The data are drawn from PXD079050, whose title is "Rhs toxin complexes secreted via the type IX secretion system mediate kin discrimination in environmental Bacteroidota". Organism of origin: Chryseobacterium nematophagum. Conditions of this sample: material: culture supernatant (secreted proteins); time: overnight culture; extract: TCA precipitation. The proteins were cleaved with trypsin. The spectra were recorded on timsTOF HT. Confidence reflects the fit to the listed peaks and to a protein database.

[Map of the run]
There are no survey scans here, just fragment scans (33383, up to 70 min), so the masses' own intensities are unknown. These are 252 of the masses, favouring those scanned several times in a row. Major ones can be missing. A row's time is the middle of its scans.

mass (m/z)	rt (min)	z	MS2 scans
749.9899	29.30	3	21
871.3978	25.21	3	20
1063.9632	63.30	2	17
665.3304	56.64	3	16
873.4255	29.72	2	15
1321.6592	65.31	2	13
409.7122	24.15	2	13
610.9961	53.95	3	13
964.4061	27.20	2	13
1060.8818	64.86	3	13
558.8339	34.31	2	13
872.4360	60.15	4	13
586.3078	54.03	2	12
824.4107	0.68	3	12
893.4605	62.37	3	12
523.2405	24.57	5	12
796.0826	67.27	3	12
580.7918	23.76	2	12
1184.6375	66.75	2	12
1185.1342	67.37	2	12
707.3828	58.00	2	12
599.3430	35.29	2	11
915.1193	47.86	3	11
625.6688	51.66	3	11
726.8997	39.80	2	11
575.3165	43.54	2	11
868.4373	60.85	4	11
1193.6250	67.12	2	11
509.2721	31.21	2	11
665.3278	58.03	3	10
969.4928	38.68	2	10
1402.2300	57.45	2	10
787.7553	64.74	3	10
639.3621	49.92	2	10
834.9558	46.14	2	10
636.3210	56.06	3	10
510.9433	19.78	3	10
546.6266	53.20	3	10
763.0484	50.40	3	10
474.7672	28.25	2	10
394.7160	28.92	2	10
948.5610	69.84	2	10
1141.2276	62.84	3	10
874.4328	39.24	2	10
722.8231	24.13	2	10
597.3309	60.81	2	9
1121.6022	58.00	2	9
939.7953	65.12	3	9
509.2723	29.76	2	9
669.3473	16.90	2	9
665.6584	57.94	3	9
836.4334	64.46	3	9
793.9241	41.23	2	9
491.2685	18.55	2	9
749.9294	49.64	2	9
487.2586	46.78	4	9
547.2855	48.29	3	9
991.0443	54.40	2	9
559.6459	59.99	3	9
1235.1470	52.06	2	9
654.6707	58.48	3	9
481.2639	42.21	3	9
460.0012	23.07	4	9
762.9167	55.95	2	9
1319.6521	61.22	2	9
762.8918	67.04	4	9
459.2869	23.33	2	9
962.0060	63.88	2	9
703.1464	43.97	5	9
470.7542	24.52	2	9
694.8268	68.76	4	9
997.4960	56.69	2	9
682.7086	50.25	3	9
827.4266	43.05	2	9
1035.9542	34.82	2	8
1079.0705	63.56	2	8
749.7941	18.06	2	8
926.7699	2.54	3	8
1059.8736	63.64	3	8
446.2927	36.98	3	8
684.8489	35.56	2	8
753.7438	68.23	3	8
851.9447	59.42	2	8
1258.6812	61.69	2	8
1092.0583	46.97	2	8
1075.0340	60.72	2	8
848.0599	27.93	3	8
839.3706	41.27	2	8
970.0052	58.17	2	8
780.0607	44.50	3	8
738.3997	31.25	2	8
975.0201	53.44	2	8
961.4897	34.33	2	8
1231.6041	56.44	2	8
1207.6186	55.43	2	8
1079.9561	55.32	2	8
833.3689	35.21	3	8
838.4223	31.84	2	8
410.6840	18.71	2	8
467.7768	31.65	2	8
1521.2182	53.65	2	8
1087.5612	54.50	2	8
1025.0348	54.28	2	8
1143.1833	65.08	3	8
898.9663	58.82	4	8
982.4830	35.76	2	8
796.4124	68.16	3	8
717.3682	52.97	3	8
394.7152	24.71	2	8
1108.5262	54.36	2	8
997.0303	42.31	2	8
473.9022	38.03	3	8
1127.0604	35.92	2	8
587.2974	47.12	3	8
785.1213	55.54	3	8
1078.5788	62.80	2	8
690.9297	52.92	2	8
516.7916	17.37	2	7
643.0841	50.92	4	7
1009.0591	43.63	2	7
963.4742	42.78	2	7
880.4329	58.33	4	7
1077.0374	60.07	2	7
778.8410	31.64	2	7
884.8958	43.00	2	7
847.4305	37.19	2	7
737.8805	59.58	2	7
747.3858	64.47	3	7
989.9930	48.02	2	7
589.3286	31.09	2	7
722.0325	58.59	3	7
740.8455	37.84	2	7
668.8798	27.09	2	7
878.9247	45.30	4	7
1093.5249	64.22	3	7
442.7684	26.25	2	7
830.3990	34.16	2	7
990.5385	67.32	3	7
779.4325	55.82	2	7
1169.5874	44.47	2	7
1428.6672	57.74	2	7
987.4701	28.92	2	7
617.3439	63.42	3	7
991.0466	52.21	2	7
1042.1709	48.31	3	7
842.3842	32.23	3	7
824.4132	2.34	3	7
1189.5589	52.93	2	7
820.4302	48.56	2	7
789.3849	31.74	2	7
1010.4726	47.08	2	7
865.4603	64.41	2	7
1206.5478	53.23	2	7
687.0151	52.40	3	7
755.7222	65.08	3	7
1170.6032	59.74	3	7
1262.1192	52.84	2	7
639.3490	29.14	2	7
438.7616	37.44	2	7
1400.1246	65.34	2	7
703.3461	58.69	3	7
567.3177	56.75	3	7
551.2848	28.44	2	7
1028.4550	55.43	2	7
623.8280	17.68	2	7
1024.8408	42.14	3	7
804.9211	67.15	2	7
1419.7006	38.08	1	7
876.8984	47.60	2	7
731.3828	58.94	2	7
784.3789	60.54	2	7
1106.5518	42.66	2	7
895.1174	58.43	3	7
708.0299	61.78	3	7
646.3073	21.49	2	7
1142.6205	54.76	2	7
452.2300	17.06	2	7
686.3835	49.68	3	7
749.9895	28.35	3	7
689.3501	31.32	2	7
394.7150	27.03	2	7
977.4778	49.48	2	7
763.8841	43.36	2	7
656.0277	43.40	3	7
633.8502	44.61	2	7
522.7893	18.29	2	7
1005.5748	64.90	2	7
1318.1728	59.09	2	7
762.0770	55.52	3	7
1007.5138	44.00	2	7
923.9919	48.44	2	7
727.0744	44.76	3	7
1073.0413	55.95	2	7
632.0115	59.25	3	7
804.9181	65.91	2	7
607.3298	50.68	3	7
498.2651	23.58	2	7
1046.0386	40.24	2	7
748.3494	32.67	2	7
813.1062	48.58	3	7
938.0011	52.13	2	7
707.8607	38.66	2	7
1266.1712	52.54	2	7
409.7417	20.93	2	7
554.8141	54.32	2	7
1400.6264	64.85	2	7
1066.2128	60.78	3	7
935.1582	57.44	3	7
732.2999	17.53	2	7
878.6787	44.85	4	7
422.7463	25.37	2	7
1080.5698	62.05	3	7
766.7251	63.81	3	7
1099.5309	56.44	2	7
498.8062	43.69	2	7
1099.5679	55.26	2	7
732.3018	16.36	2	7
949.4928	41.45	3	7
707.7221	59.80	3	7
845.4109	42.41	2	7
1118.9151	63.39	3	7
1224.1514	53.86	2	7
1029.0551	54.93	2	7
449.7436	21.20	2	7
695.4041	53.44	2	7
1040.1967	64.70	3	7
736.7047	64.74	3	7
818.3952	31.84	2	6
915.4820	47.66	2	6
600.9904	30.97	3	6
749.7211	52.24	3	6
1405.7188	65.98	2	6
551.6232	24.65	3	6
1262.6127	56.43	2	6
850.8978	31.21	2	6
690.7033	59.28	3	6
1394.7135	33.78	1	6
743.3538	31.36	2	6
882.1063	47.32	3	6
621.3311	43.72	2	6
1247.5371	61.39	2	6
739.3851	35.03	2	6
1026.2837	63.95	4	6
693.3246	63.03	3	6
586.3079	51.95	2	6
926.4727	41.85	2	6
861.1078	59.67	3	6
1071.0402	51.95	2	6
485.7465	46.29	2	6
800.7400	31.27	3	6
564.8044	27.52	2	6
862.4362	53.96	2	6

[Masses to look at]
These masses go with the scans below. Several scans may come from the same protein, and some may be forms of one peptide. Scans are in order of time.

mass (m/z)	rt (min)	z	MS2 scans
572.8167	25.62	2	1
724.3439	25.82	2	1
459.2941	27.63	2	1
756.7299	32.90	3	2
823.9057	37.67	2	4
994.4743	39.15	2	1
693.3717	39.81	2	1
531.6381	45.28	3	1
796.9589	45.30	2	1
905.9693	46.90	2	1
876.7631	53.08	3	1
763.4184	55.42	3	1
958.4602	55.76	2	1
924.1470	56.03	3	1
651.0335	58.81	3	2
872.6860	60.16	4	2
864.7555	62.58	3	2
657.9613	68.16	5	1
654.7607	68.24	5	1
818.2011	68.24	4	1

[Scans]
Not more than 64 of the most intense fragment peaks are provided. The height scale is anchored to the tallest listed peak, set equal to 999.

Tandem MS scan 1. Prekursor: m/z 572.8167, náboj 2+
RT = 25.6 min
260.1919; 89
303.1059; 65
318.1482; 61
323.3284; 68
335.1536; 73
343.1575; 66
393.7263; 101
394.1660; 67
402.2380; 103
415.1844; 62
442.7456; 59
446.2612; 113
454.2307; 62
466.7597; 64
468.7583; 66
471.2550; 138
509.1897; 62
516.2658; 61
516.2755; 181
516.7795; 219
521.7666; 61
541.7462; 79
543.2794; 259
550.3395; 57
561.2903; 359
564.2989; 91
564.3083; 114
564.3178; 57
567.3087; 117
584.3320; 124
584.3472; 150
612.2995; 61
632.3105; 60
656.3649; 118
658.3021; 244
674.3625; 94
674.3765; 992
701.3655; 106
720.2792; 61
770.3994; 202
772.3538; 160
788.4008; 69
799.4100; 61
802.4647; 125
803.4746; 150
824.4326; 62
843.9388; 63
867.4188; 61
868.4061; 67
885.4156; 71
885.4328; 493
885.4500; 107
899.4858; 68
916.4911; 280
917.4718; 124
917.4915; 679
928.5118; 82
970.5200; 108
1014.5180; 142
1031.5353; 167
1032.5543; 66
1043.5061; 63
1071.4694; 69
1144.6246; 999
Fragment assignments: y2 (260.1919); y4 (446.2612); y5 (561.2903); y6 (674.3765); y7 (802.4647); y8 (917.4915); y9 (1031.5353); y9^2 (516.2755); b3 (343.1575); b4 (471.2550); b5 (584.3472); b7 (770.3994); b8 (885.4328); y5-H2O (543.2794); y6-H2O (656.3649); y8-H2O (899.4858); y9-NH3 (1014.5180); b4-NH3 (454.2307); b5-NH3 (567.3087); b8-H2O (867.4188); b8-NH3 (868.4061); prec-NH3^2 (564.2989); prec (1144.6246); int. IDAD (415.1844); y9^2 iso1 (516.7795)
Sequences that fit:
1. LNDKIDADLK 99%
From: Hemin ABC transporter substrate-binding protein (D1632_13135, A0A3M7L7H0)

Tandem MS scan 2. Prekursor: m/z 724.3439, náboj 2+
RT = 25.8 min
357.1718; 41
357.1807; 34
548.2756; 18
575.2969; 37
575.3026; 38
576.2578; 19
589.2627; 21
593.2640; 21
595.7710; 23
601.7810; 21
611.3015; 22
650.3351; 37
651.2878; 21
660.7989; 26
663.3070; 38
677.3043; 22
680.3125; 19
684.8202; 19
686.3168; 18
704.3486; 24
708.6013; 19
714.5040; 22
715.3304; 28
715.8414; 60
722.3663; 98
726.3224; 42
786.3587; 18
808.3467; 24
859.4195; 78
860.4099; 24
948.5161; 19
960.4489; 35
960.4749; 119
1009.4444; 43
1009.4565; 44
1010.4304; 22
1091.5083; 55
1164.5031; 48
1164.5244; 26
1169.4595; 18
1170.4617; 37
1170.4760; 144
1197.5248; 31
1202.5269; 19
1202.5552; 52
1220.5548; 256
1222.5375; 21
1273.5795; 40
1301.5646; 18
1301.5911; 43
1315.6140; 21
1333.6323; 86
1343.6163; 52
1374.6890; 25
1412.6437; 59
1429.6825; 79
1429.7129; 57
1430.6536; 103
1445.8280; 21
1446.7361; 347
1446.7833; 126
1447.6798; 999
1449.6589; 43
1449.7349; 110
Fragment assignments: y4 (575.2969); y5 (722.3663); y6 (859.4195); y7 (960.4749); y8 (1091.5083); y9 (1220.5548); y10 (1333.6323); b3 (357.1807); b5 (589.2627); b6 (726.3224); b9 (1164.5244); b10 (1301.5646); b10^2 (651.2878); y9-H2O (1202.5552); y9-H2O^2 (601.7810); y10-H2O (1315.6140); a10 (1273.5795); prec-H2O^2 (715.3304); prec-NH3^2 (715.8414); prec (1447.6798); int. HFYQ (576.2578)
Sequences that fit:
1. NIEMTHFYQHK 99%
From: Pyruvate kinase (pyk, A0A3M7L7T1)

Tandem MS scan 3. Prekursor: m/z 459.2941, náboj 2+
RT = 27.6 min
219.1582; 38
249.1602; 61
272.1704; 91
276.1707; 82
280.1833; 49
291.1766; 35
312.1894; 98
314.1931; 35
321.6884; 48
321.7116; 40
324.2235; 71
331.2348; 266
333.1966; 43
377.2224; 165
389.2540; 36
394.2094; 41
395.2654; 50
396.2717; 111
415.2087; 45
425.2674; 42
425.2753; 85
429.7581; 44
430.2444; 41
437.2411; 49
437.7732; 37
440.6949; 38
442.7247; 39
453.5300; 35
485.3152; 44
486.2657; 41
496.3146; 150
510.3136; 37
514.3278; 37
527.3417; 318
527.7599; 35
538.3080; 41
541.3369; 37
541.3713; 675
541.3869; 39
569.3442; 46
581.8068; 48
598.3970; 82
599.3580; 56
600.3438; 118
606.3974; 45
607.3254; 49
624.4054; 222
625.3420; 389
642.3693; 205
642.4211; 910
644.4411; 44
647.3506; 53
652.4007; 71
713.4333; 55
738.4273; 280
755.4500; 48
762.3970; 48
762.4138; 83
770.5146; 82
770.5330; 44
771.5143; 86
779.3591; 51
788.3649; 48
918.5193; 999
Fragment assignments: y3 (331.2348); y5 (541.3713); y6 (642.4211); y6^2 (321.7116); y7 (770.5146); b2 (276.1707); b3 (377.2224); y6-H2O (624.4054); b5-H2O (569.3442); int. PIIA (395.2654); int. TPII (425.2753)
Sequences that fit:
1. FKTPIIAK 98%
From: Pyruvate kinase (pyk, A0A3M7L7T1)

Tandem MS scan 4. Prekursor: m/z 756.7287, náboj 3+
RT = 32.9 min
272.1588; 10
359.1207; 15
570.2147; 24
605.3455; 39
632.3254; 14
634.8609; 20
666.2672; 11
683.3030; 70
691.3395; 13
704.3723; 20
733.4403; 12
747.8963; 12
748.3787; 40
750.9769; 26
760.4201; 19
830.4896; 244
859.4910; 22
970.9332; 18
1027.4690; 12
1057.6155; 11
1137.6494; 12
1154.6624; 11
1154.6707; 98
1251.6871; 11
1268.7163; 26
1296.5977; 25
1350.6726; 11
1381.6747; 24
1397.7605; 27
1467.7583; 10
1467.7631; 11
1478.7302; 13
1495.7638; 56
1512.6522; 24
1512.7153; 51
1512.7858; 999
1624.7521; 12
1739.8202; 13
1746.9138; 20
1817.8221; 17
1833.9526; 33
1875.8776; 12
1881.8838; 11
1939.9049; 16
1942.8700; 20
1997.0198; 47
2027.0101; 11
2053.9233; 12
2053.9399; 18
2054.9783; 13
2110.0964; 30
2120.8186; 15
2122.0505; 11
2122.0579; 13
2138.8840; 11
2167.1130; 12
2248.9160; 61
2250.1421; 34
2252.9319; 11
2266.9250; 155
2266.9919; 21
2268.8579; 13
Fragment assignments: y5 (632.3254); y6 (760.4201); y7 (859.4910); y15 (1746.9138); y16 (1833.9526); y17 (1997.0198); y18 (2110.0964); y19 (2167.1130); b3 (272.1588); b12 (1296.5977); b19 (2122.0579)
Sequences that fit:
1. TGIYSTDKETEAIVKEEVQK 90%
From: Multifunctional fusion protein (msrB, A0A3M7LAR2)

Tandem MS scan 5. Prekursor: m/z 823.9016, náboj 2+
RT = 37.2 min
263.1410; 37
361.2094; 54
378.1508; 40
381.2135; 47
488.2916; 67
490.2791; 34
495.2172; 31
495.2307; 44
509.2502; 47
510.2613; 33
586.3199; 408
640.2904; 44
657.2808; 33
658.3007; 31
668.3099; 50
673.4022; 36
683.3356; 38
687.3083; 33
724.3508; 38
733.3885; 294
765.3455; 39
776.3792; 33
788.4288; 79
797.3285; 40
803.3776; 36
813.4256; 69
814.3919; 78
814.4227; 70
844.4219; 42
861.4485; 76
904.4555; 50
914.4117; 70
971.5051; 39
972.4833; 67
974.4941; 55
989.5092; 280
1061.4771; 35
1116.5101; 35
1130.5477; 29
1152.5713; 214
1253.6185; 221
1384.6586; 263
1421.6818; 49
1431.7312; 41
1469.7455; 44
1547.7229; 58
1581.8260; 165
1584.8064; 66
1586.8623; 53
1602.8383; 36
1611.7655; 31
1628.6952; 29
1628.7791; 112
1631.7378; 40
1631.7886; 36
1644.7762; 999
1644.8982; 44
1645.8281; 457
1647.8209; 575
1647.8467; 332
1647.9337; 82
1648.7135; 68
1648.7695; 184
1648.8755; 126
Fragment assignments: y3 (361.2094); y5 (586.3199); y6 (733.3885); y7 (861.4485); y8 (989.5092); y9 (1152.5713); y10 (1253.6185); y11 (1384.6586); y12 (1547.7229); b2 (263.1410); b4 (495.2307); b7 (914.4117); b8 (1061.4771); y7-NH3 (844.4219); y8-H2O (971.5051); y8-NH3 (972.4833)
Sequences that fit:
1. VYMTYQQFPQDVK 99%
From: Pyruvate kinase (pyk, A0A3M7L7T1)

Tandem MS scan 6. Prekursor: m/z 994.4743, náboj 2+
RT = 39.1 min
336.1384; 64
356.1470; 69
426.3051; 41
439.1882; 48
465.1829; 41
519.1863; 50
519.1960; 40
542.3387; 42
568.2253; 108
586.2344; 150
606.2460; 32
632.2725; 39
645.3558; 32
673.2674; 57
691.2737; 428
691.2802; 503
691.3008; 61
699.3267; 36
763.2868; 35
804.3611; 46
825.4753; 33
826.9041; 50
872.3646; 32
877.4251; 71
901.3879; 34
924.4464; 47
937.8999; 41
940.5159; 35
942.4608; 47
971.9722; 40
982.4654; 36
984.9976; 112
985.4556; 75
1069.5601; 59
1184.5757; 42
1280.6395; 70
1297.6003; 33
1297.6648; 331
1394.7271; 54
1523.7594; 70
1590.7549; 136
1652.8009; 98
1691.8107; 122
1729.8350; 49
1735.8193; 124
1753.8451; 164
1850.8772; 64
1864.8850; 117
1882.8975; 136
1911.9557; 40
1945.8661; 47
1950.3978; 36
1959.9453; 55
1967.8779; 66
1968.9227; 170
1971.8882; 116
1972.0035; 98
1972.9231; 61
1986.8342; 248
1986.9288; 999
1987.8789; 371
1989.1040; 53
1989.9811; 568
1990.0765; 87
Fragment assignments: y3 (336.1384); y4 (465.1829); y6 (691.2802); y7 (804.3611); b4 (426.3051); b8 (825.4753); b9 (940.5159); b10 (1069.5601); b11 (1184.5757); b12 (1297.6648); b13 (1394.7271); b14 (1523.7594); b15 (1652.8009); b15^2 (826.9041); b16 (1753.8451); b16^2 (877.4251); b17 (1882.8975); y6-H2O (673.2674); y8-H2O (901.3879); b12-NH3 (1280.6395); b16-H2O (1735.8193); b17-H2O (1864.8850); prec-H2O^2 (985.4556); int. PEE (356.1470); int. PEETE (586.2344)
Sequences that fit:
1. KIAIDNGIDEDLPEETES 99%
From: 4-hydroxythreonine-4-phosphate dehydrogenase PdxA (pdxA, A0A3M7L600)

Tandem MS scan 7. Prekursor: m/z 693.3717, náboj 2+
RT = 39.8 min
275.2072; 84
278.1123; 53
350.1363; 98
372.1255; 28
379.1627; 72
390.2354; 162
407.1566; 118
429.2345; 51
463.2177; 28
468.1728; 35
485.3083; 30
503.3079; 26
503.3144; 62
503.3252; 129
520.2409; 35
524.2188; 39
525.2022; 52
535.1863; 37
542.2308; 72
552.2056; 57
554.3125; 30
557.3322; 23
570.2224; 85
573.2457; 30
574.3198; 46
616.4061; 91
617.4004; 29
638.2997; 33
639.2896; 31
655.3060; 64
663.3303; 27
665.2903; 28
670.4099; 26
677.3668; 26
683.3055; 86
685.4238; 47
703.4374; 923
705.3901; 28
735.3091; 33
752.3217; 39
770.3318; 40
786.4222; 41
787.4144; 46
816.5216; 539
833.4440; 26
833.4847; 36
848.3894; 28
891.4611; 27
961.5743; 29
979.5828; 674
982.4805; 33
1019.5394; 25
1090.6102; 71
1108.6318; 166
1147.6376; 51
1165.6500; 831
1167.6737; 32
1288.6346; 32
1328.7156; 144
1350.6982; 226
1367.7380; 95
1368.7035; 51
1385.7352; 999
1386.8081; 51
Fragment assignments: y2 (275.2072); y3 (390.2354); y4 (503.3144); y5 (616.4061); y6 (703.4374); y7 (816.5216); y8 (979.5828); y9 (1108.6318); y10 (1165.6500); y11 (1328.7156); b3 (278.1123); b4 (407.1566); b5 (570.2224); b6 (683.3055); b7 (770.3318); y4-H2O (485.3083); y6-H2O (685.4238); y8-H2O (961.5743); y9-H2O (1090.6102); y10-H2O (1147.6376); y10-H2O^2 (574.3198); b5-H2O (552.2056); b6-H2O (665.2903); b7-H2O (752.3217); a4 (379.1627); a6 (655.3060); prec (1385.7352); int. YGE (350.1363); int. SLLD (429.2345); int. GEYI (463.2177)
Sequences that fit:
1. GYGEYISLLDKK 99%
From: Multifunctional fusion protein (msrB, A0A3M7LAR2)

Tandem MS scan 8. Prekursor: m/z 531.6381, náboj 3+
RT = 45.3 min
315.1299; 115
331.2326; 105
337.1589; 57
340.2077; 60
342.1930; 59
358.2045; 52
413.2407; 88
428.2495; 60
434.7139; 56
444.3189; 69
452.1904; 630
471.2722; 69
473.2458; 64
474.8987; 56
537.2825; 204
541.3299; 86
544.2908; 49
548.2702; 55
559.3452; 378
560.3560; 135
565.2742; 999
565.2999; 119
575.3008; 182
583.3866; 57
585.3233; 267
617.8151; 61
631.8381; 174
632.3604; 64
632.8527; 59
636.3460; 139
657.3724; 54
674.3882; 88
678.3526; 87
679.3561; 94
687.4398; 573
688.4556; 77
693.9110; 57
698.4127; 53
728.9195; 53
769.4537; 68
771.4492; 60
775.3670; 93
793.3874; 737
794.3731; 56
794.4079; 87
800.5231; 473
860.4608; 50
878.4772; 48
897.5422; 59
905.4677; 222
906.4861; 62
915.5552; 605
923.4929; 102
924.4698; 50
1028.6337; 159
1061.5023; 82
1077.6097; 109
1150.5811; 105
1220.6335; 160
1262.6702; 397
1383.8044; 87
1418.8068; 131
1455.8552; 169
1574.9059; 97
Fragment assignments: y3 (331.2326); y4 (444.3189); y5 (559.3452); y6 (687.4398); y7 (800.5231); y8 (915.5552); y9 (1028.6337); y13 (1455.8552); b3 (337.1589); b4 (452.1904); b5 (565.2742); b6 (678.3526); b7 (793.3874); b10^2 (575.3008); b11 (1262.6702); b11^2 (631.8381); y5-H2O (541.3299); y8-H2O (897.5422); b7-H2O (775.3670); int. AQD (315.1299); int. DLIA (413.2407)
Sequences that fit:
1. HAQDIIDLKDLIAK 99%
From: Pyruvate kinase (pyk, A0A3M7L7T1)

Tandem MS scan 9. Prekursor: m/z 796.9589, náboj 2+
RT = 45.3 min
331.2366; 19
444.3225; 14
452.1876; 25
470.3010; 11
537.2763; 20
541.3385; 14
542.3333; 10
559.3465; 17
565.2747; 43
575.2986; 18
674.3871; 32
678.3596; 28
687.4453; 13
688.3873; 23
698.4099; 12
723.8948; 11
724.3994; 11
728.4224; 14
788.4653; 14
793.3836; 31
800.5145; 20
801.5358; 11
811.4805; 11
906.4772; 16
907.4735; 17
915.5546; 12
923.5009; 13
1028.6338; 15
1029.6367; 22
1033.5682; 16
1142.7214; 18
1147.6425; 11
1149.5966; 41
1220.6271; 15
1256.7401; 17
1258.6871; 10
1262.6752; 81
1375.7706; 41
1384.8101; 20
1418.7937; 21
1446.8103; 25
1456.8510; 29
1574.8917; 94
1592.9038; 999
Same neutral mass as scan 8, at another charge and at about the same time. Shared peaks include scan 8's b11, y3, y4, y5, y6, y7, y8 and y9.
Fragment assignments: y3 (331.2366); y4 (444.3225); y5 (559.3465); y6 (687.4453); y7 (800.5145); y8 (915.5546); y9 (1028.6338); y11 (1256.7401); y12 (1384.8101); y13^2 (728.4224); b4 (452.1876); b5 (565.2747); b6 (678.3596); b7 (793.3836); b8 (906.4772); b10 (1149.5966); b10^2 (575.2986); b11 (1262.6752); b12 (1375.7706); b12^2 (688.3873); b13 (1446.8103); b13^2 (723.8948); y5-H2O (541.3385); a5 (537.2763); prec (1592.9038); int. IDLK (470.3010); b13^2 iso1 (724.3994); b8 iso1 (907.4735)
Sequences that fit:
1. HAQDIIDLKDLIAK 99%
From: Pyruvate kinase (pyk, A0A3M7L7T1)

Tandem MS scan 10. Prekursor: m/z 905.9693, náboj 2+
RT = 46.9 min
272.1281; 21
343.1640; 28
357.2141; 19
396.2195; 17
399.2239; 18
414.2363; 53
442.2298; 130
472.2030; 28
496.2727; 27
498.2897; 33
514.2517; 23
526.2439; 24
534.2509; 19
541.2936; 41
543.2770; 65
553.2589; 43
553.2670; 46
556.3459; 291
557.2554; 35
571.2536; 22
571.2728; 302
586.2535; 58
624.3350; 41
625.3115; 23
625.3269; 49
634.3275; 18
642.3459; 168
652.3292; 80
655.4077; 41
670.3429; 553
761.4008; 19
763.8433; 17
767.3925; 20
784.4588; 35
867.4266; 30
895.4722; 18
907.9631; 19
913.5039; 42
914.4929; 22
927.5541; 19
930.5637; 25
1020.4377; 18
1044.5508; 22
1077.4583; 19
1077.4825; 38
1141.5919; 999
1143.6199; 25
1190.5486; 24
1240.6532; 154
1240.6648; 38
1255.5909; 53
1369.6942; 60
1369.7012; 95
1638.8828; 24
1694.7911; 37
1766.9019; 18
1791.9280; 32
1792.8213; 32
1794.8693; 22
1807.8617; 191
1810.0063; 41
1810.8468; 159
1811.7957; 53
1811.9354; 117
Fragment assignments: y5 (556.3459); y6 (655.4077); y7 (784.4588); y8 (913.5039); y9 (1044.5508); y10 (1141.5919); y11 (1240.6648); y12 (1369.7012); y15 (1638.8828); b4 (343.1640); b5 (442.2298); b6 (571.2728); b7 (670.3429); b8 (767.3925); b12 (1255.5909); b6-H2O (553.2589); b7-H2O (652.3292); a5 (414.2363); a6 (543.2770); a7 (642.3459); int. LGVE (399.2239); int. PMEEV (586.2535)
Sequences that fit:
1. GDLGVEVPMEEVPAIQK 99%
From: Pyruvate kinase (pyk, A0A3M7L7T1)

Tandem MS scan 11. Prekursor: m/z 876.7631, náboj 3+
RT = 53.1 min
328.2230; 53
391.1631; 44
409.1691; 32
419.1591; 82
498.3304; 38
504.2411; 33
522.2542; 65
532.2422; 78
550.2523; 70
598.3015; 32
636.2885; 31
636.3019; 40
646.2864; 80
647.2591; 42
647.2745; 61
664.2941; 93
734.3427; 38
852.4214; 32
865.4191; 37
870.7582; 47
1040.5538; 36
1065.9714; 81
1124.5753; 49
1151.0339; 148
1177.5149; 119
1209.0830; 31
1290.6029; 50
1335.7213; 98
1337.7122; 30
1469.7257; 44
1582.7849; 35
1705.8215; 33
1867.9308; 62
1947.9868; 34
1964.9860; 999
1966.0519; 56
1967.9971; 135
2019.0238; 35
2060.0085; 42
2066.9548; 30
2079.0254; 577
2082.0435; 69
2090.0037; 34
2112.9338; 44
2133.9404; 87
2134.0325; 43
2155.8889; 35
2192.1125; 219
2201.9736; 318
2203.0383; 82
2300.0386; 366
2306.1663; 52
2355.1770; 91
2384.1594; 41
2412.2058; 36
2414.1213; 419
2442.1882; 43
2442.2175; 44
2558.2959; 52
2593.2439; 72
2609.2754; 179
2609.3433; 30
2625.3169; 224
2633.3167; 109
Fragment assignments: y6 (636.2885); y13 (1469.7257); y14 (1582.7849); y17 (1867.9308); y18 (1964.9860); y19 (2079.0254); y20 (2192.1125); y21 (2355.1770); y22 (2442.2175); b5 (550.2523); b6 (664.2941); b4-H2O (419.1591); b5-H2O (532.2422); b6-H2O (646.2864); b6-NH3 (647.2745); a5 (522.2542); a6 (636.3019); prec-H2O^3 (870.7582); int. ILT (328.2230)
Sequences that fit:
1. EGSYLNPGDILTFTNEKIEGDSTK 90%
From: Pyruvate kinase (pyk, A0A3M7L7T1)

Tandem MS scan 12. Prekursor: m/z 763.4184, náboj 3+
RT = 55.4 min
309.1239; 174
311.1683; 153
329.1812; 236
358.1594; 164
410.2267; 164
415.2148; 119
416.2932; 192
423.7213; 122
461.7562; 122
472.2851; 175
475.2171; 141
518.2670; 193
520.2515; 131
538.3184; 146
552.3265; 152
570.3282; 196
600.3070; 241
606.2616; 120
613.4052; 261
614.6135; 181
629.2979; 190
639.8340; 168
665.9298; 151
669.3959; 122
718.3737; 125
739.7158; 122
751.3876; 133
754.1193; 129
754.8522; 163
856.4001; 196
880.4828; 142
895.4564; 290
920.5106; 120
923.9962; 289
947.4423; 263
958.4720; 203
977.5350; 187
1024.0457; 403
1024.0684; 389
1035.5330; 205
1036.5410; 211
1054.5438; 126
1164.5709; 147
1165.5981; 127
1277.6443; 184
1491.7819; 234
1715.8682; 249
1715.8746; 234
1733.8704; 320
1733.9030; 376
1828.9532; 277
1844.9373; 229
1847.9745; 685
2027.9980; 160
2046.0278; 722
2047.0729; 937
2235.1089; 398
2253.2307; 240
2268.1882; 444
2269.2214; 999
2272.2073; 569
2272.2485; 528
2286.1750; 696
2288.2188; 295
Fragment assignments: y5 (613.4052); y7 (920.5106); y8 (1035.5330); y8^2 (518.2670); y9 (1164.5709); y10 (1277.6443); y12 (1491.7819); y14 (1733.9030); y15^2 (923.9962); y17 (2047.0729); y17^2 (1024.0457); b3 (329.1812); b6 (669.3959); y14-H2O (1715.8746); y15-H2O (1828.9532); b3-H2O (311.1683); b5-NH3 (538.3184); b8-H2O (880.4828); prec (2288.2188); int. IED (358.1594); y8 iso1 (1036.5410)
Sequences that fit:
1. QISILNQTLIEDFC[Carbamidomethyl]IQKPK 99%
From: 4-hydroxythreonine-4-phosphate dehydrogenase PdxA (pdxA, A0A3M7L600)

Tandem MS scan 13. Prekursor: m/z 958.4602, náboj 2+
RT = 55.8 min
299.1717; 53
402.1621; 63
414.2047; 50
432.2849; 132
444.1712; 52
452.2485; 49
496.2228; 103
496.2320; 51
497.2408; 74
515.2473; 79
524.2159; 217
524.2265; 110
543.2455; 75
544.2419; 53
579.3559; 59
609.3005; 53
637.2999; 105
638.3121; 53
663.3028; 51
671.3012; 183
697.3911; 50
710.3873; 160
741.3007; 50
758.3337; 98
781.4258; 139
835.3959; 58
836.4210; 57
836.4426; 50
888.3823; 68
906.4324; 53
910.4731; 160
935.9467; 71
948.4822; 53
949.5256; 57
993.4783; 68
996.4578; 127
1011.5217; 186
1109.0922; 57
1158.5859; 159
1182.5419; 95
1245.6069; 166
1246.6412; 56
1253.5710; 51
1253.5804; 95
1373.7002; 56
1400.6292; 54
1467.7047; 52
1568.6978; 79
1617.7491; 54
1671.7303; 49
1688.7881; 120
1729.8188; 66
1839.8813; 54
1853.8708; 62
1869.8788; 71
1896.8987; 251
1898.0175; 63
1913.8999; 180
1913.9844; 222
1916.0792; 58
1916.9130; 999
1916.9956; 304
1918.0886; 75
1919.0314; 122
Fragment assignments: y4 (432.2849); y5 (579.3559); y6 (710.3873); y7 (781.4258); y8 (910.4731); y9 (1011.5217); y10 (1158.5859); y11 (1245.6069); y12 (1373.7002); y14 (1617.7491); y15 (1688.7881); b3 (299.1717); b4 (414.2047); b5 (543.2455); b6 (671.3012); b7 (758.3337); y15-NH3 (1671.7303); b7-NH3 (741.3007); b8-NH3 (888.3823); a5 (515.2473); int. ADEQ (444.1712)
Sequences that fit:
1. NIADEQSFTEAMFTAIK 99%
From: 4-hydroxythreonine-4-phosphate dehydrogenase PdxA (pdxA, A0A3M7L600)

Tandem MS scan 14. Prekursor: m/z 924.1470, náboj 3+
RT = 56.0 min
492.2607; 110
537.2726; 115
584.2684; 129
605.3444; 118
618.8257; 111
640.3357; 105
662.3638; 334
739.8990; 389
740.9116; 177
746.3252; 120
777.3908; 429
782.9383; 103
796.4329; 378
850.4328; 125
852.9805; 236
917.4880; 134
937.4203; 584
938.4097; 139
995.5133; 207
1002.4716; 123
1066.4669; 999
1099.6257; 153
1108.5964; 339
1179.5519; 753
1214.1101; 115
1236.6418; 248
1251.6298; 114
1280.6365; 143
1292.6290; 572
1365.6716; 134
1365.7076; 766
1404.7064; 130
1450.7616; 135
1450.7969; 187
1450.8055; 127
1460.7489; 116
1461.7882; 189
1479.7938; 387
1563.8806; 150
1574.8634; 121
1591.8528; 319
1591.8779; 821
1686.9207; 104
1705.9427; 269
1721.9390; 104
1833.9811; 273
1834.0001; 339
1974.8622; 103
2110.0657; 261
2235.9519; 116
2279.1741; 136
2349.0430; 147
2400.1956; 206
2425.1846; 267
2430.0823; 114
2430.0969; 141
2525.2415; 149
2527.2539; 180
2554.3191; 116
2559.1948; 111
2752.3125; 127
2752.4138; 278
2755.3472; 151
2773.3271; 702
Fragment assignments: y4 (492.2607); y5 (605.3444); y6 (662.3638); y7 (777.3908); y8 (937.4203); y9 (1066.4669); y10 (1179.5519); y11 (1292.6290); y21 (2400.1956); b9 (995.5133); b10 (1108.5964); b12 (1365.7076); b13^2 (739.8990); b14 (1591.8779); b14^2 (796.4329); b15^2 (852.9805); b16 (1834.0001); b16^2 (917.4880); b20 (2279.1741); b22 (2525.2415); y9-CH4SO (1002.4716); b13-H2O (1460.7489); b14-NH3 (1574.8634); b15-H2O (1686.9207); a14 (1563.8806)
Sequences that fit:
1. IEKPEGVQNIEQILLEC[Carbamidomethyl]DGLM[Oxidation]VAR 98%
From: Pyruvate kinase (pyk, A0A3M7L7T1)

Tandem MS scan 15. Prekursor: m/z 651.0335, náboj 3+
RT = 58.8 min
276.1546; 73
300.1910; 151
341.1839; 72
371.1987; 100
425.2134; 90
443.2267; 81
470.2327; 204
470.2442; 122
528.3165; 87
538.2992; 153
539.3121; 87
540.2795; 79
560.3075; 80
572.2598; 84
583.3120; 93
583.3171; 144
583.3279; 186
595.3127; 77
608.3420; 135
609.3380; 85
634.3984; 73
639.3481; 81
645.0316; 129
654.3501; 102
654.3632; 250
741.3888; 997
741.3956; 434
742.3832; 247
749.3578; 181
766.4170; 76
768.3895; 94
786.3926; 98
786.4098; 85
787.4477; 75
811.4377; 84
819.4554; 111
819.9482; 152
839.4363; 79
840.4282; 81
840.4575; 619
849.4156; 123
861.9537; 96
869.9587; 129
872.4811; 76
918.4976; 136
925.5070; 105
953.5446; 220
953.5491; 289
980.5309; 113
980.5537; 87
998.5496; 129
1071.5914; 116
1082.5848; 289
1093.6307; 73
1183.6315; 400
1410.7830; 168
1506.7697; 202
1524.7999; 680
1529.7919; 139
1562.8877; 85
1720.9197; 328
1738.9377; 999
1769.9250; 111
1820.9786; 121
Fragment assignments: y2 (276.1546); y4 (470.2327); y5 (583.3171); y6 (654.3632); y7 (741.3888); y7^2 (371.1987); y8 (840.4575); y9 (953.5446); y10 (1082.5848); y11 (1183.6315); y14 (1410.7830); y15 (1524.7999); y16^2 (819.4554); y17 (1738.9377); y17^2 (869.9587); b10 (998.5496); y11-H2O^2 (583.3120); y15-H2O (1506.7697); y17-H2O (1720.9197); y18-NH3 (1820.9786); b10-H2O (980.5309); b11-H2O (1093.6307); prec-H2O^3 (645.0316); int. IVS (300.1910)
Sequences that fit:
1. IVTLNGGITEIVSALGHEK 99%
From: Hemin ABC transporter substrate-binding protein (D1632_13135, A0A3M7L7H0)

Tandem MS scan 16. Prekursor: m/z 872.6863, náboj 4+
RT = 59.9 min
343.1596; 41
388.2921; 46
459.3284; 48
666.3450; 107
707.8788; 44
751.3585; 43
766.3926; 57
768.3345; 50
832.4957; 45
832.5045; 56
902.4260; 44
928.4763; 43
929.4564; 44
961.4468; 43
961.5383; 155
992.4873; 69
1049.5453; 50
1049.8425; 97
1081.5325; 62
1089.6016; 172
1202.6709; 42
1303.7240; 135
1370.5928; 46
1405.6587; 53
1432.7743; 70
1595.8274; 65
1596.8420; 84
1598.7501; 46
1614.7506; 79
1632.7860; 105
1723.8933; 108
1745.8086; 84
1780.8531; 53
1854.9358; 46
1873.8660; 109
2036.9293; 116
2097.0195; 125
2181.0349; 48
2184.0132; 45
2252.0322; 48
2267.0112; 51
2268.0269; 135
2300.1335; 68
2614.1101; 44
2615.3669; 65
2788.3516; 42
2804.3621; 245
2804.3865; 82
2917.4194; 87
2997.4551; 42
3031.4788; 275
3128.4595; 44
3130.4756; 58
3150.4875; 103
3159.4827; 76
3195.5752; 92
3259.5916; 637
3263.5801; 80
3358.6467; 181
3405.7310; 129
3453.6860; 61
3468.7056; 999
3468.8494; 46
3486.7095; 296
Fragment assignments: no assignments
Sequences that fit: unidentified
Seems to contain ions of: QVLDNLTM[Oxidation]EKSDLEMQYETLQEELMALKK (4+), giving y3 (388.2921); y4 (459.3284); y7 (832.4957); y8 (961.5383); y9 (1089.6016); y11 (1303.7240); y12 (1432.7743); y13 (1595.8274); b14 (1632.7860); y14 (1723.8933); y15 (1854.9358); y24 (2917.4194); y25 (3031.4788); y27 (3259.5916); y28 (3358.6467)

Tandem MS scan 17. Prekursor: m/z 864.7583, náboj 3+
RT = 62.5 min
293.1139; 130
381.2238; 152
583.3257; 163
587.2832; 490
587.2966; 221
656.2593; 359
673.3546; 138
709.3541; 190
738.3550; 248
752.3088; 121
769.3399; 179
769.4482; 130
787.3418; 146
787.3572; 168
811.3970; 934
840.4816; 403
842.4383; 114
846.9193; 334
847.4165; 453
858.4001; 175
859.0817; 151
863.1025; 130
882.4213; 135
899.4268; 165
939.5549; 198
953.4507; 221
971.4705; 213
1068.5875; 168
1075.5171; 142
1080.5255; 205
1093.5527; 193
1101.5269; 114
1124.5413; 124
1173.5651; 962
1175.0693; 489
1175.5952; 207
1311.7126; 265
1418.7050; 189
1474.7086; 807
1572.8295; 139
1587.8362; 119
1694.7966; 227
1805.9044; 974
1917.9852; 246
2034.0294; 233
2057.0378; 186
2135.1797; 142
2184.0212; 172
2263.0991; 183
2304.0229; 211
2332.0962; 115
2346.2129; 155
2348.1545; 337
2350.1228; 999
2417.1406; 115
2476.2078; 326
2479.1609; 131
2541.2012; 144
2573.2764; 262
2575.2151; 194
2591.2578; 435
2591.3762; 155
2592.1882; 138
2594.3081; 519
Fragment assignments: y3 (381.2238); y10 (1173.5651); y10^2 (587.2832); y12^2 (709.3541); y13 (1474.7086); y14^2 (811.3970); y15^2 (846.9193); y16 (1805.9044); y18 (2034.0294); y20 (2263.0991); y21 (2350.1228); b7 (787.3418); b9 (971.4705); y21-H2O (2332.0962); b6-H2O (656.2593); b7-H2O (769.3399); b8-H2O (882.4213); b9-H2O (953.4507); b10-NH3 (1101.5269); prec-NH3^3 (859.0817); y15^2 iso1 (847.4165)
Sequences that fit:
1. ELSDNDILAFGPFPADSFFQPHK 90%
From: 4-hydroxythreonine-4-phosphate dehydrogenase PdxA (pdxA, A0A3M7L600)

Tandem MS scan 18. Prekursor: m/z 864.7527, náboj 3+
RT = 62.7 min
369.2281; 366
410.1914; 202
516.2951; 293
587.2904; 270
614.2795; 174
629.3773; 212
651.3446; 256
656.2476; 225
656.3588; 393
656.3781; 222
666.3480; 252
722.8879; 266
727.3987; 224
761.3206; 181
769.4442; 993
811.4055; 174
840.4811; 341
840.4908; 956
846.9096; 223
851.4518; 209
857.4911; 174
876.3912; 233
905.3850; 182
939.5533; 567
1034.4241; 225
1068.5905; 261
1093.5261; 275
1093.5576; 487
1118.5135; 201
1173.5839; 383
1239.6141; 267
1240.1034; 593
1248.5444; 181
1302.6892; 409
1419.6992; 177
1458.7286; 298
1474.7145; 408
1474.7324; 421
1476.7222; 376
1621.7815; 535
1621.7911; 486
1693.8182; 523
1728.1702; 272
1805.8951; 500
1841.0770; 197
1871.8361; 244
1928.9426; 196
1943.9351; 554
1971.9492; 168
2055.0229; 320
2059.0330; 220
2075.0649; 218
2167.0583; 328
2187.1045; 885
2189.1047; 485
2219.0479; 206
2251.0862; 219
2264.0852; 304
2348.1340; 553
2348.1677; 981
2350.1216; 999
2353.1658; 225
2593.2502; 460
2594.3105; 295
Same precursor as scan 17 and at about the same time. Recurring here: that scan's y10, y10^2, y13, y14^2, y15^2, y16 and y21.
Fragment assignments: y5 (656.3588); y10 (1173.5839); y10^2 (587.2904); y13 (1474.7145); y14 (1621.7815); y14^2 (811.4055); y15^2 (846.9096); y16 (1805.8951); y21 (2350.1216); b13 (1419.6992); b6-H2O (656.2476)
Sequences that fit:
1. ELSDNDILAFGPFPADSFFQPHK 90%
From: 4-hydroxythreonine-4-phosphate dehydrogenase PdxA (pdxA, A0A3M7L600)

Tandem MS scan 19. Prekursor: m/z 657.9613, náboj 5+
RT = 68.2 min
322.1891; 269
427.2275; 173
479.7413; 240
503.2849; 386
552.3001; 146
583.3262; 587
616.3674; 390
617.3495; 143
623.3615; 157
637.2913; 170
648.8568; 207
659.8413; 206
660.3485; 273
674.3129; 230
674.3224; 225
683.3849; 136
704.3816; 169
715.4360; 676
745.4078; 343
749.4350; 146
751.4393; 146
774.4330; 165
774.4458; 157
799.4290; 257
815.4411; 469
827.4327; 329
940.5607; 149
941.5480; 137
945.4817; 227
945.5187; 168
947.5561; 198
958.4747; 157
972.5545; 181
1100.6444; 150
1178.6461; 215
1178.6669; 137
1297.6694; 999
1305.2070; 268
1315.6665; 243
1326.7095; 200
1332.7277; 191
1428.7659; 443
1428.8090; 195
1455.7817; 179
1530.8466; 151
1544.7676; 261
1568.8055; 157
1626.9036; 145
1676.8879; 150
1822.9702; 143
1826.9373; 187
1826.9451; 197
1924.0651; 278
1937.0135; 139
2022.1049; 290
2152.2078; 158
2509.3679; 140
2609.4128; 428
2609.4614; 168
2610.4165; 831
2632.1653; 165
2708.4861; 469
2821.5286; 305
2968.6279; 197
Fragment assignments: y7 (774.4330); y11 (1178.6461); y13 (1428.8090); y18 (1924.0651); y24 (2609.4128); y24^2 (1305.2070); y25 (2708.4861); y26 (2821.5286); y27 (2968.6279); y24 iso1 (2610.4165)
Sequences that fit:
1. GLM[Oxidation]FLVTEDLKVAVSTHHIPVAHIAENISK 90%
From: 4-hydroxythreonine-4-phosphate dehydrogenase PdxA (pdxA, A0A3M7L600)
Probable second peptide in the scan: VAC[Carbamidomethyl]ETLVTTGQVVLAGEVK (3+), giving y5 (503.2849); y6 (616.3674); b6 (674.3224); y7 (715.4360)

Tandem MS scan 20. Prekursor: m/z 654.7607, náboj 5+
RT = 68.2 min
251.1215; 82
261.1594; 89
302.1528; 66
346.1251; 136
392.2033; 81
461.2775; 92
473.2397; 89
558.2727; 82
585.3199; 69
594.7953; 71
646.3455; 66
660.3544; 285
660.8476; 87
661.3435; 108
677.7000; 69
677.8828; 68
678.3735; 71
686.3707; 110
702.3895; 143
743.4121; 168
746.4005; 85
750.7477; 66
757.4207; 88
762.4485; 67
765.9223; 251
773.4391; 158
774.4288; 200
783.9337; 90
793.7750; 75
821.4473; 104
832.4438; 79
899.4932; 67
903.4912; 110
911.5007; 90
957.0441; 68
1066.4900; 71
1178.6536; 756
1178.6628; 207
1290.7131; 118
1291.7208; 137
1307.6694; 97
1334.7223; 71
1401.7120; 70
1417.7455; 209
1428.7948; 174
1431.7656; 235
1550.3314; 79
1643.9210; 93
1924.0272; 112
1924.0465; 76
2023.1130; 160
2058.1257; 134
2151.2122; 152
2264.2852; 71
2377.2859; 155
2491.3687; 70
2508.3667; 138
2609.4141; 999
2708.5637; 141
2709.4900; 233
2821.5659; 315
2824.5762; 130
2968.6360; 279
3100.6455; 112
Compared with scan 19, this peptide measures about 16.00 Da lighter. The peaks in common include scan 19's y7, y11, y13, y18, y26 and y27.
Fragment assignments: y4 (461.2775); y6 (661.3435); y7 (774.4288); y8 (911.5007); y11 (1178.6536); y12 (1291.7208); y13 (1428.7948); y16^3 (585.3199); y18 (1924.0465); y19 (2023.1130); y20 (2151.2122); y21 (2264.2852); y22^3 (793.7750); y23 (2508.3667); y25^3 (903.4912); y26 (2821.5659); y27 (2968.6360); y28^2 (1550.3314); b3 (302.1528); b18^3 (660.3544); b24 (2609.4141); y7-NH3 (757.4207); y23-NH3 (2491.3687); int. FL (261.1594); int. TED (346.1251); int. LMF (392.2033)
Sequences that fit:
1. GLMFLVTEDLKVAVSTHHIPVAHIAENISK 99%
From: 4-hydroxythreonine-4-phosphate dehydrogenase PdxA (pdxA, A0A3M7L600)

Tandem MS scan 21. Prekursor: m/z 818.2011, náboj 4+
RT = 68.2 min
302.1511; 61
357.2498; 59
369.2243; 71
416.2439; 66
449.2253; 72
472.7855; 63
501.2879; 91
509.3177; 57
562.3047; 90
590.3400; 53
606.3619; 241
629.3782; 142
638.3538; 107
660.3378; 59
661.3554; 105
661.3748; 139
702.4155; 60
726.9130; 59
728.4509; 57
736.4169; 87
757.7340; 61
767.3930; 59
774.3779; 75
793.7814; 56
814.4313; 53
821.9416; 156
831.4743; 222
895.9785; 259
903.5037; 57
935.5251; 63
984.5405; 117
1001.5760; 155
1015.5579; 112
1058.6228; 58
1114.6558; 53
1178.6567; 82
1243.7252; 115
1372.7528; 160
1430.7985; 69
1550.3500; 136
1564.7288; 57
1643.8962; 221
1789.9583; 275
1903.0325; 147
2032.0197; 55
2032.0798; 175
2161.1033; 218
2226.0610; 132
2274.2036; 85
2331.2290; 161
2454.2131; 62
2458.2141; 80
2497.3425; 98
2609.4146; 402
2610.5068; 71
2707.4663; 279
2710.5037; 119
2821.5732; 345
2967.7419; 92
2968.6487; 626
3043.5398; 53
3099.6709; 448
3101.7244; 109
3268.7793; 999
The same neutral mass as scan 20, in a different charge state and at about the same time. Shared peaks include scan 20's b24, y6, y11, y22^3, y25^3, y26, y27 and y28^2.
Fragment assignments: y6 (661.3554); y11 (1178.6567); y22^3 (793.7814); y25^3 (903.5037); y26 (2821.5732); y27 (2968.6487); y28 (3099.6709); y28^2 (1550.3500); b3 (302.1511); b4 (449.2253); b5 (562.3047); b6 (661.3748); b24 (2609.4146)
Sequences that fit:
1. GLMFLVTEDLKVAVSTHHIPVAHIAENISK 90%
From: 4-hydroxythreonine-4-phosphate dehydrogenase PdxA (pdxA, A0A3M7L600)

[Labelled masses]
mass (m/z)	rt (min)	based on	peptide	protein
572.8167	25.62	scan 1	LNDKIDADLK	Hemin ABC transporter substrate-binding protein (A0A3M7L7H0)
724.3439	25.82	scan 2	NIEMTHFYQHK	pyk
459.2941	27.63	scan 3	FKTPIIAK	pyk
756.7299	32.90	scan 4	TGIYSTDKETEAIVKEEVQK	msrB
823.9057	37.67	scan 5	VYMTYQQFPQDVK	pyk
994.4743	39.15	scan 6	KIAIDNGIDEDLPEETES	pdxA
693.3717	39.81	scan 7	GYGEYISLLDKK	msrB
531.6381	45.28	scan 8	HAQDIIDLKDLIAK	pyk
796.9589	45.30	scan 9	HAQDIIDLKDLIAK	pyk
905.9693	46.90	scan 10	GDLGVEVPMEEVPAIQK	pyk
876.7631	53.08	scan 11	EGSYLNPGDILTFTNEKIEGDSTK	pyk
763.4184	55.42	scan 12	QISILNQTLIEDFC[Carbamidomethyl]IQKPK	pdxA
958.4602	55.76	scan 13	NIADEQSFTEAMFTAIK	pdxA
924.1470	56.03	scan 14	IEKPEGVQNIEQILLEC[Carbamidomethyl]DGLM[Oxidation]VAR	pyk
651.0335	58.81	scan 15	IVTLNGGITEIVSALGHEK	Hemin ABC transporter substrate-binding protein (A0A3M7L7H0)
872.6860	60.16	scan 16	not assigned	-
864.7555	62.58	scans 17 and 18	ELSDNDILAFGPFPADSFFQPHK	pdxA
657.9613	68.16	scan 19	GLM[Oxidation]FLVTEDLKVAVSTHHIPVAHIAENISK	pdxA
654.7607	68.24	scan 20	GLMFLVTEDLKVAVSTHHIPVAHIAENISK	pdxA
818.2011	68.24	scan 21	GLMFLVTEDLKVAVSTHHIPVAHIAENISK	pdxA

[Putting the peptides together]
- Scans 1 and 15: 2 peptides of Hemin ABC transporter substrate-binding protein (D1632_13135, A0A3M7L7H0). These scans cover residues 42-60 and 154-163 of its 292 residues.
- Scans 2, 3, 5, 8, 9, 10, 11 and 14: 7 peptides of Pyruvate kinase (pyk, A0A3M7L7T1). These scans cover residues 83-119, 198-211, 217-265 and 338-348 of its 481 residues.
- Scans 4 and 7: 2 peptides of Multifunctional fusion protein (msrB, A0A3M7LAR2). These scans cover residues 141-160 and 355-366 of its 366 residues.
- Scans 6, 12, 13, 17, 18, 19, 20 and 21: 5 peptides of 4-hydroxythreonine-4-phosphate dehydrogenase PdxA (pdxA, A0A3M7L600). These scans cover residues 152-181, 187-205, 235-257, 310-326 and 346-363 of its 363 residues.